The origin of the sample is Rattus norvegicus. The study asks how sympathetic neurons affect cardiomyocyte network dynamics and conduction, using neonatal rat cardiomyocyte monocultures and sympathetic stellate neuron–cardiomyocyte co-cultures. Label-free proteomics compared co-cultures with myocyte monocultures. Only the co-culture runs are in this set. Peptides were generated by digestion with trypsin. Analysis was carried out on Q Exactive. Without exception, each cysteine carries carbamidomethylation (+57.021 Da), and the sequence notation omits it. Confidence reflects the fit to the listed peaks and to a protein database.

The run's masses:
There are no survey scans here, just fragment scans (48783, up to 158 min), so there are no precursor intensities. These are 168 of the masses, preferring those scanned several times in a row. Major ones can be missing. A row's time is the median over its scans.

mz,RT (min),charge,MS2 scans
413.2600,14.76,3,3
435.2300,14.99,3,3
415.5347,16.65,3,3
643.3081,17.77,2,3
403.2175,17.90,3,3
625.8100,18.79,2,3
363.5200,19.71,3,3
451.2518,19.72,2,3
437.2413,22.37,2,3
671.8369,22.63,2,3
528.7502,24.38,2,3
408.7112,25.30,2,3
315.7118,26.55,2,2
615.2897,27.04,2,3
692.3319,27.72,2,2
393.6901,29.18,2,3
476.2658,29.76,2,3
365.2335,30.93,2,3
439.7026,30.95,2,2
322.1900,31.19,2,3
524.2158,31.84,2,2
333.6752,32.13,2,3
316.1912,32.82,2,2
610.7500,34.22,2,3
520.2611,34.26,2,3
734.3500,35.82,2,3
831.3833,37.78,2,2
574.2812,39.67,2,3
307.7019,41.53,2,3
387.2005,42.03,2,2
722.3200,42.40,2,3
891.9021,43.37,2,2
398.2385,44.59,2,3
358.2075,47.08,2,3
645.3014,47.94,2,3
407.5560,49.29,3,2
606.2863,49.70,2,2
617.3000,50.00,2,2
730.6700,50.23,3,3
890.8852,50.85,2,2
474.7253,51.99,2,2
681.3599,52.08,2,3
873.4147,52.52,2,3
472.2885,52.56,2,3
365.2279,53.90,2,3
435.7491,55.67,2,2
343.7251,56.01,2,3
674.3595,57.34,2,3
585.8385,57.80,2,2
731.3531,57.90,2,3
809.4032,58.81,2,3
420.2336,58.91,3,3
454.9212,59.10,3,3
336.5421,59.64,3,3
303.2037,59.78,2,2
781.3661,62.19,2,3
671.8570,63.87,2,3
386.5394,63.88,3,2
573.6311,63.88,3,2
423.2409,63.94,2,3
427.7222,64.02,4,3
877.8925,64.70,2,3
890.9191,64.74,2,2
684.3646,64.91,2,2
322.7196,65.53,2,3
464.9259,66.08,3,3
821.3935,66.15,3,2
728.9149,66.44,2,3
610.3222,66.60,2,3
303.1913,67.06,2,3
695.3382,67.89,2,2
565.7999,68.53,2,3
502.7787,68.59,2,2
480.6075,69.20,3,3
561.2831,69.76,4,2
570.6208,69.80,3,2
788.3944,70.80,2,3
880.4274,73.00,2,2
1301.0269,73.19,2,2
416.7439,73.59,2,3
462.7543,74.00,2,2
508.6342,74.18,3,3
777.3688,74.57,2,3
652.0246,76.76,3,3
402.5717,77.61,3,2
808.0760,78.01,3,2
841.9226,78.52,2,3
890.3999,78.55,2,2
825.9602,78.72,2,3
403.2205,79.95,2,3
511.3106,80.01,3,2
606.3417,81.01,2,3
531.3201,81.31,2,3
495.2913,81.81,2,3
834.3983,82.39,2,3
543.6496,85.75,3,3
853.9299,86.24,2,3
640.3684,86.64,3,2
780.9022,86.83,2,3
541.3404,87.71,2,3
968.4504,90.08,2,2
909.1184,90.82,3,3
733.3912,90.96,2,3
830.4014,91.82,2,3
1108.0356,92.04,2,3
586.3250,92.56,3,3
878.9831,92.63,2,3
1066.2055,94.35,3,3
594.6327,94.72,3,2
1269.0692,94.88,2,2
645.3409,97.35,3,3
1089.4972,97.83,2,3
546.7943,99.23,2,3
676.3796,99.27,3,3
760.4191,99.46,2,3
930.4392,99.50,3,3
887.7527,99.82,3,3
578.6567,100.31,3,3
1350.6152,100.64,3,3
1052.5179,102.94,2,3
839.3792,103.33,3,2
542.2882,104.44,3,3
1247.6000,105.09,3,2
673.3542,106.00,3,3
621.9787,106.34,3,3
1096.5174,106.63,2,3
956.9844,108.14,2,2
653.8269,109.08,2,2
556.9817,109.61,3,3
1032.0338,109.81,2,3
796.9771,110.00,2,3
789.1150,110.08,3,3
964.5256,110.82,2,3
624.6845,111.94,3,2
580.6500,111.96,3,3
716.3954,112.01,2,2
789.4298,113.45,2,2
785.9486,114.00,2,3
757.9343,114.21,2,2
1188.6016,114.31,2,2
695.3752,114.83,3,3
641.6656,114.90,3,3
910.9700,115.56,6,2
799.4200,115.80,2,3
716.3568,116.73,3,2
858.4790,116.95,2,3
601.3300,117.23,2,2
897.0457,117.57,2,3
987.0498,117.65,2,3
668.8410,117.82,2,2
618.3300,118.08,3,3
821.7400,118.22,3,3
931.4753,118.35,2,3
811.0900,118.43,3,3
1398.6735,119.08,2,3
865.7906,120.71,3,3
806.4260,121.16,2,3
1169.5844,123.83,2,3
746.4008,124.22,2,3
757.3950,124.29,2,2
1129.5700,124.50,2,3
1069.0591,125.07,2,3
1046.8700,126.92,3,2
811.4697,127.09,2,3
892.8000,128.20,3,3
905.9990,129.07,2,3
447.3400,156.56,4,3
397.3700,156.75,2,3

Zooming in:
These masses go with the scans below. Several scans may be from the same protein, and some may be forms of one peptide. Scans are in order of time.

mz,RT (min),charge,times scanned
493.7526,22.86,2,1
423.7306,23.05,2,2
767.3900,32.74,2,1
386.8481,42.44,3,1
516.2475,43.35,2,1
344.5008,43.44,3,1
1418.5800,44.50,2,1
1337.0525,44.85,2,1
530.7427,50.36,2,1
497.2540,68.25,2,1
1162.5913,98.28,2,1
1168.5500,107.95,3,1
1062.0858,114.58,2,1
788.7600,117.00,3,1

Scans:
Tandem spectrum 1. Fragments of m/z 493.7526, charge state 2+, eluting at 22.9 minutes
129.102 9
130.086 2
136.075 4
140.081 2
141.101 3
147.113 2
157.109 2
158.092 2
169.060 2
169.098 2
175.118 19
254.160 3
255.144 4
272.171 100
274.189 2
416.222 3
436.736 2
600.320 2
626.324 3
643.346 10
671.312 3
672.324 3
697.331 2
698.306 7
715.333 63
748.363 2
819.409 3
Best match: RTGTPSDPR
Certainty: almost certain, 99%
From: Catenin delta 1 (Ctnnd1, A0ABK0LIE1)
Assigned peaks: 157.109 -> y1-H2O; 158.092 -> y1-NH3; 175.118 -> y1; 254.160 -> y2-H2O; 255.144 -> y2-NH3; 272.171 -> y2; 416.222 -> b4; 672.324 -> y6; 697.331 -> b7-H2O; 698.306 -> b7-NH3; 715.333 -> b7

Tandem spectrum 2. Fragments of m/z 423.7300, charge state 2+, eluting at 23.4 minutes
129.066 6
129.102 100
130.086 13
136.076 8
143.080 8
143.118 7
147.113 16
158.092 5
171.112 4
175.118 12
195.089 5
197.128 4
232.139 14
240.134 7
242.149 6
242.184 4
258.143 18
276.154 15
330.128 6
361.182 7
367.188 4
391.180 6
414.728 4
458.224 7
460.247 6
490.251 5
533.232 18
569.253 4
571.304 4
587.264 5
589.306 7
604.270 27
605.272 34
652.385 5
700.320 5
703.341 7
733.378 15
Best match: IKDVDEK
Certainty: almost certain, 99%
From: Serine protease HTRA1 (Htra1, Q9QZK5)
Assigned peaks: 129.102 -> y1-H2O; 130.086 -> y1-NH3; 147.113 -> y1; 242.184 -> b2; 258.143 -> y2-H2O; 276.154 -> y2; 330.128 -> int DVD; 367.188 -> y6(2+); 391.180 -> y3; 414.728 -> precursor-H2O(2+); 458.224 -> int KDVD; 490.251 -> y4; 571.304 -> b5; 587.264 -> y5-H2O; 605.272 -> y5; 733.378 -> y6

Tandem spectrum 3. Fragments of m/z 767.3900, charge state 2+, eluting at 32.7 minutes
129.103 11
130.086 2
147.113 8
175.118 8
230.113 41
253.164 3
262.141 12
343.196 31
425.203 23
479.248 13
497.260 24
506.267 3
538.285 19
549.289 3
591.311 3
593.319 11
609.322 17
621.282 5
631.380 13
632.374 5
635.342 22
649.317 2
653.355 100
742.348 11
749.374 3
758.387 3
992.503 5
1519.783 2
Best match: not identified

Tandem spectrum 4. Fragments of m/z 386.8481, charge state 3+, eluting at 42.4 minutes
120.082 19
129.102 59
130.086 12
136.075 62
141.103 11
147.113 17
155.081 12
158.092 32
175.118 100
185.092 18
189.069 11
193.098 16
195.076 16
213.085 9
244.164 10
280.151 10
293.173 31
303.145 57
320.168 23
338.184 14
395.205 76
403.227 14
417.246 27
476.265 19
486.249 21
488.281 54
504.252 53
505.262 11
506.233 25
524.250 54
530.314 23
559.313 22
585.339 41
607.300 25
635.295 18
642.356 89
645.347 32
Best match: YRPSMEGYR
Certainty: almost certain, 99%
From: Catenin delta 1 (Ctnnd1, A0ABK0LIE1)
Assigned peaks: 136.075 -> imm Y; 158.092 -> y1-NH3; 175.118 -> y1; 185.092 -> int PS; 303.145 -> b2-NH3; 320.168 -> b2; 338.184 -> y2; 395.205 -> y3; 486.249 -> b4-H2O; 504.252 -> b4; 506.233 -> y4-H2O; 524.250 -> y4; 607.300 -> a5; 635.295 -> b5

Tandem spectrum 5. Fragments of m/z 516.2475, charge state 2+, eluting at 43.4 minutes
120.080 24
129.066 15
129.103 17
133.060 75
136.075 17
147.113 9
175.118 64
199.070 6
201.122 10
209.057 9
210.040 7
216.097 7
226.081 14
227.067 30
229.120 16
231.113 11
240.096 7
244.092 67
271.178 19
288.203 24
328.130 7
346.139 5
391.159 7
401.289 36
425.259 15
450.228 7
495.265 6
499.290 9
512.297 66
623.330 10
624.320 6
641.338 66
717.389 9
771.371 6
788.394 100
Best match: DQFESHLR
Certainty: almost certain, 99%
From: Acid ceramidase (Asah1, Q6P7S1)
Assigned peaks: 120.080 -> imm F; 175.118 -> y1; 216.097 -> a2; 226.081 -> b2-H2O; 227.067 -> b2-NH3; 244.092 -> b2; 271.178 -> y2-NH3; 288.203 -> y2; 391.159 -> b3; 425.259 -> y3; 450.228 -> y7-NH3(2+); 495.265 -> y4-NH3; 512.297 -> y4; 623.330 -> y5-H2O; 624.320 -> y5-NH3; 641.338 -> y5; 771.371 -> y6-NH3; 788.394 -> y6

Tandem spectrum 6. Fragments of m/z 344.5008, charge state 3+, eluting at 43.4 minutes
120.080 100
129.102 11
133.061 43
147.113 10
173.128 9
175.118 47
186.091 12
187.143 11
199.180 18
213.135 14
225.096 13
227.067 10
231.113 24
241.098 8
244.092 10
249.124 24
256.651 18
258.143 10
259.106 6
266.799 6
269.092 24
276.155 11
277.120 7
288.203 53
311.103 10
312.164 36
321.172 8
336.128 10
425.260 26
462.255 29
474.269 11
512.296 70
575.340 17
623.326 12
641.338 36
The same neutral mass as scan 5, in a different charge state and at about the same time. The peaks in common include scan 5's b2, y1, y2, y3, y4 and y5.
Best match: DQFESHLR
Certainty: almost certain, 99%
From: Acid ceramidase (Asah1, Q6P7S1)
Assigned peaks: 120.080 -> imm F; 175.118 -> y1; 213.135 -> y3(2+); 225.096 -> int SH; 227.067 -> b2-NH3; 244.092 -> b2; 249.124 -> int FE-CO; 256.651 -> y4(2+); 259.106 -> int FE-H2O; 277.120 -> int FE; 288.203 -> y2; 312.164 -> y5-H2O(2+); 321.172 -> y5(2+); 425.260 -> y3; 512.296 -> y4; 623.326 -> y5-H2O; 641.338 -> y5

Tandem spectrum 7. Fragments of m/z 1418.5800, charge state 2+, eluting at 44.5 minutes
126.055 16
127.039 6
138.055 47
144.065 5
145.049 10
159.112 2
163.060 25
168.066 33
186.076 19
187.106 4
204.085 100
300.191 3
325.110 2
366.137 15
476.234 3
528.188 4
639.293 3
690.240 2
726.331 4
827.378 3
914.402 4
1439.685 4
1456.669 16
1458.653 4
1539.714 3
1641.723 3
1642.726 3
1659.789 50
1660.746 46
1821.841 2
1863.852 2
Best match: SVLEN(HexNAc2Hex6)STSYEEAK isolated at M+1
Certainty: highly likely, 90%
From: Acid ceramidase (Asah1, Q6P7S1)
Assigned peaks: 138.055 -> HexNAc fragment oxonium; 144.065 -> HexNAc fragment oxonium; 159.112 -> a2; 168.066 -> HexNAc-2H2O oxonium; 186.076 -> HexNAc-H2O oxonium; 187.106 -> b2; 204.085 -> HexNAc oxonium; 300.191 -> b3; 366.137 -> HexHexNAc oxonium; 476.234 -> y4; 528.188 -> Hex2HexNAc oxonium; 639.293 -> y5; 726.331 -> y6; 827.378 -> y7; 914.402 -> y8; 1456.669 -> Y0; 1659.789 -> Y1

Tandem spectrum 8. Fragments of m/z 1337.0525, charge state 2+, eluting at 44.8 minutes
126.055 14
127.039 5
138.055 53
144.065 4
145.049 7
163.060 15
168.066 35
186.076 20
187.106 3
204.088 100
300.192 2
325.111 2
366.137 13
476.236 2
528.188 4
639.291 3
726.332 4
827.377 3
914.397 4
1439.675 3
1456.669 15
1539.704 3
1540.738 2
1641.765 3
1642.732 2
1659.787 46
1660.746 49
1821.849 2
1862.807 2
Best match: SVLEN(HexNAc2Hex5)STSYEEAK
Certainty: highly likely, 90%
From: Acid ceramidase (Asah1, Q6P7S1)
Assigned peaks: 138.055 -> HexNAc fragment oxonium; 144.065 -> HexNAc fragment oxonium; 168.066 -> HexNAc-2H2O oxonium; 186.076 -> HexNAc-H2O oxonium; 187.106 -> b2; 204.088 -> HexNAc oxonium; 300.192 -> b3; 366.137 -> HexHexNAc oxonium; 476.236 -> y4; 528.188 -> Hex2HexNAc oxonium; 639.291 -> y5; 726.332 -> y6; 827.377 -> y7; 914.397 -> y8; 1456.669 -> Y0; 1659.787 -> Y1; 1862.807 -> Y2

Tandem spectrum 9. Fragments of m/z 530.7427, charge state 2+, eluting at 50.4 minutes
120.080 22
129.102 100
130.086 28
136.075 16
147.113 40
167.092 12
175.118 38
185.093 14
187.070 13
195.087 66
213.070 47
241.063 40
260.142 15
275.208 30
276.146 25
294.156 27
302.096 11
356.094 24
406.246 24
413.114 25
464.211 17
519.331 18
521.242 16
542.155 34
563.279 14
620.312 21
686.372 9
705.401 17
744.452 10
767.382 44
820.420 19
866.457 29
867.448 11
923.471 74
Best match: unassigned

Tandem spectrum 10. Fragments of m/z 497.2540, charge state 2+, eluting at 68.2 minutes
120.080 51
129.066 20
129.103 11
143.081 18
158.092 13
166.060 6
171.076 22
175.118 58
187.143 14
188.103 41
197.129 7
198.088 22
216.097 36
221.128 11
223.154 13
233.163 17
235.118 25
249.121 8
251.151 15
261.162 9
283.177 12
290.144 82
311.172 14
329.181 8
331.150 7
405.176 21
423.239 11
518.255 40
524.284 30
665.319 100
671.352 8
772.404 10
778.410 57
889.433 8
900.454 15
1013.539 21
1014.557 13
Best match: NTLFLDDR
Certainty: almost certain, 99%
From: Acid ceramidase (Asah1, Q6P7S1)
Assigned peaks: 120.080 -> imm F; 158.092 -> y1-NH3; 175.118 -> y1; 188.103 -> a2; 198.088 -> b2-H2O; 216.097 -> b2; 290.144 -> y2; 311.172 -> b3-H2O; 329.181 -> b3; 405.176 -> y3; 518.255 -> y4; 665.319 -> y5; 778.410 -> y6

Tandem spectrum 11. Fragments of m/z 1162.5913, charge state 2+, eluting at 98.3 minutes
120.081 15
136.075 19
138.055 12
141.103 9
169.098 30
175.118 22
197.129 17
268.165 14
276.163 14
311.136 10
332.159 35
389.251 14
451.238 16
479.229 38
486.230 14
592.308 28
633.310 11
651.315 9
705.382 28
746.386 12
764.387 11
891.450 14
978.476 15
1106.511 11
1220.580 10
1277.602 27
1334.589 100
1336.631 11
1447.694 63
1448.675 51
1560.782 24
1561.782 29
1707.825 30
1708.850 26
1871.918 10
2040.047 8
Best match: ITAPAYFILGGNQSGEGCVITR
Certainty: almost certain, 99%
From: Acid ceramidase (Asah1, Q6P7S1)
Assigned peaks: 120.081 -> imm F; 136.075 -> imm Y; 141.103 -> int AP-CO; 169.098 -> int AP; 175.118 -> y1; 197.129 -> b2-H2O; 268.165 -> b3-H2O; 276.163 -> y2; 332.159 -> int PAY; 389.251 -> y3; 479.229 -> int PAYF; 592.308 -> int PAYFI; 705.382 -> y6; 746.386 -> b7-H2O; 764.387 -> b7; 891.450 -> y8; 978.476 -> y9; 1106.511 -> y10; 1220.580 -> y11; 1277.602 -> y12; 1334.589 -> y13; 1447.694 -> y14; 1560.782 -> y15; 1561.782 -> y15 isotope; 1707.825 -> y16

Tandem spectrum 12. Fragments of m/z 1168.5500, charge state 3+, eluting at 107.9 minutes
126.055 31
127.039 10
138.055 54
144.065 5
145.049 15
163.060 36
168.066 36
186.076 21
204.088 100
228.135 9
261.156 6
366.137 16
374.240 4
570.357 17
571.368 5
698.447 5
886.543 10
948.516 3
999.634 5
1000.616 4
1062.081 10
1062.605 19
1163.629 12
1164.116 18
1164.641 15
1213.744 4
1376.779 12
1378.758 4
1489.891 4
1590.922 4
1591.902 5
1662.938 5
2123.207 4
Best match: N(HexNAc2Hex6)LSFATIYDVLSTKPVLNK isolated at M+2
Certainty: highly likely, 90%
From: Acid ceramidase (Asah1, Q6P7S1)
Assigned peaks: 138.055 -> HexNAc fragment oxonium; 144.065 -> HexNAc fragment oxonium; 168.066 -> HexNAc-2H2O oxonium; 186.076 -> HexNAc-H2O oxonium; 204.088 -> HexNAc oxonium; 228.135 -> b2; 261.156 -> y2; 366.137 -> HexHexNAc oxonium; 374.240 -> y3; 570.357 -> y5; 698.447 -> y6; 886.543 -> y8; 948.516 -> y17(2+); 999.634 -> y9; 1062.081 -> Y0(2+); 1163.629 -> Y1(2+); 1376.779 -> y12; 1489.891 -> y13; 1590.922 -> y14; 2123.207 -> Y0

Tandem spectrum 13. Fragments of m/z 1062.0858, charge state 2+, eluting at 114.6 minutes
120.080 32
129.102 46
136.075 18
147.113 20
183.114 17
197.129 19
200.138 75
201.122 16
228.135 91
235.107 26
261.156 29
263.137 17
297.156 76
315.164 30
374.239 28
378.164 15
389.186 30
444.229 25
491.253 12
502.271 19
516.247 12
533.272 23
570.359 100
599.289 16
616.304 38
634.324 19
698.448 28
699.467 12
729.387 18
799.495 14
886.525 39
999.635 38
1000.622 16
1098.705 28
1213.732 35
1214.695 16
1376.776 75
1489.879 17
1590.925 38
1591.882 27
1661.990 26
Best match: NLSFATIYDVLSTKPVLNK
Certainty: almost certain, 99%
From: Acid ceramidase (Asah1, Q6P7S1)
Assigned peaks: 120.080 -> imm F; 129.102 -> y1-H2O; 136.075 -> imm Y; 147.113 -> y1; 183.114 -> int LS-H2O; 197.129 -> int PV; 200.138 -> a2; 201.122 -> int LS; 228.135 -> b2; 235.107 -> int SF; 261.156 -> y2; 297.156 -> b3-H2O; 315.164 -> b3; 374.239 -> y3; 378.164 -> int YDV; 444.229 -> b4-H2O; 491.253 -> int IYDV; 516.247 -> b5-NH3; 533.272 -> b5; 570.359 -> y5; 616.304 -> b6-H2O; 634.324 -> b6; 698.448 -> y6; 729.387 -> b7-H2O; 799.495 -> y7; 886.525 -> y8; 999.635 -> y9; 1098.705 -> y10; 1213.732 -> y11; 1376.776 -> y12; 1489.879 -> y13; 1590.925 -> y14

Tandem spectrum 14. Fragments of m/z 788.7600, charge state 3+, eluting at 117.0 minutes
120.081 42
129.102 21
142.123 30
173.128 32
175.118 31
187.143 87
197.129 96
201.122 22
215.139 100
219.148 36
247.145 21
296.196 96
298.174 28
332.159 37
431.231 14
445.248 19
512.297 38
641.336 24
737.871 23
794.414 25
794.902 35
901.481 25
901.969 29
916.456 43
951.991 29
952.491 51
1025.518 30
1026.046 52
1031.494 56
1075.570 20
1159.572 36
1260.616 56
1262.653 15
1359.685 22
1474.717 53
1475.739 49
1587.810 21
Best match: LTVFTTLIDVTKDQFESHLR isolated at M+1
Certainty: almost certain, 99%
From: Acid ceramidase (Asah1, Q6P7S1)
Assigned peaks: 120.081 -> imm F; 173.128 -> int TV-CO; 175.118 -> y1; 187.143 -> a2; 197.129 -> b2-H2O; 201.122 -> int TV; 215.139 -> b2; 219.148 -> int VF-CO; 247.145 -> int VF; 296.196 -> b3-H2O; 512.297 -> y4; 641.336 -> y5; 737.871 -> y12(2+); 794.414 -> y13(2+); 901.481 -> y15(2+); 916.456 -> y7; 951.991 -> y16(2+); 952.491 -> y16(2+) isotope; 1025.518 -> y17(2+); 1031.494 -> y8; 1159.572 -> y9; 1260.616 -> y10; 1359.685 -> y11; 1474.717 -> y12; 1587.810 -> y13

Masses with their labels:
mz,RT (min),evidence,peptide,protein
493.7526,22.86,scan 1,RTGTPSDPR,Ctnnd1
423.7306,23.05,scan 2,IKDVDEK,Htra1
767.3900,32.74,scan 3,not assigned,-
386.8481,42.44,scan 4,YRPSMEGYR,Ctnnd1
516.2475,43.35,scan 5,DQFESHLR,Asah1
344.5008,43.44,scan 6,DQFESHLR,Asah1
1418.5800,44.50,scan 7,SVLEN(HexNAc2Hex6)STSYEEAK isolated at M+1,Asah1
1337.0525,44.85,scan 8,SVLEN(HexNAc2Hex5)STSYEEAK,Asah1
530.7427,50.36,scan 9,not assigned,-
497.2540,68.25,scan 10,NTLFLDDR,Asah1
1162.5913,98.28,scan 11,ITAPAYFILGGNQSGEGCVITR,Asah1
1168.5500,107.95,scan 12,N(HexNAc2Hex6)LSFATIYDVLSTKPVLNK isolated at M+2,Asah1
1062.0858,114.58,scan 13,NLSFATIYDVLSTKPVLNK,Asah1
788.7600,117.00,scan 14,LTVFTTLIDVTKDQFESHLR isolated at M+1,Asah1

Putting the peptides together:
- Scans 1 and 4: 2 peptides of Catenin delta 1 (Ctnnd1, A0ABK0LIE1). These scans cover residues 241-249 and 307-315 of its 967 residues.
- Scans 5, 6, 7, 8, 10, 11, 12, 13 and 14: 6 peptides of Acid ceramidase (Asah1, Q6P7S1). These scans cover residues 254-266, 274-295, 325-332 and 347-385 of its 394 residues.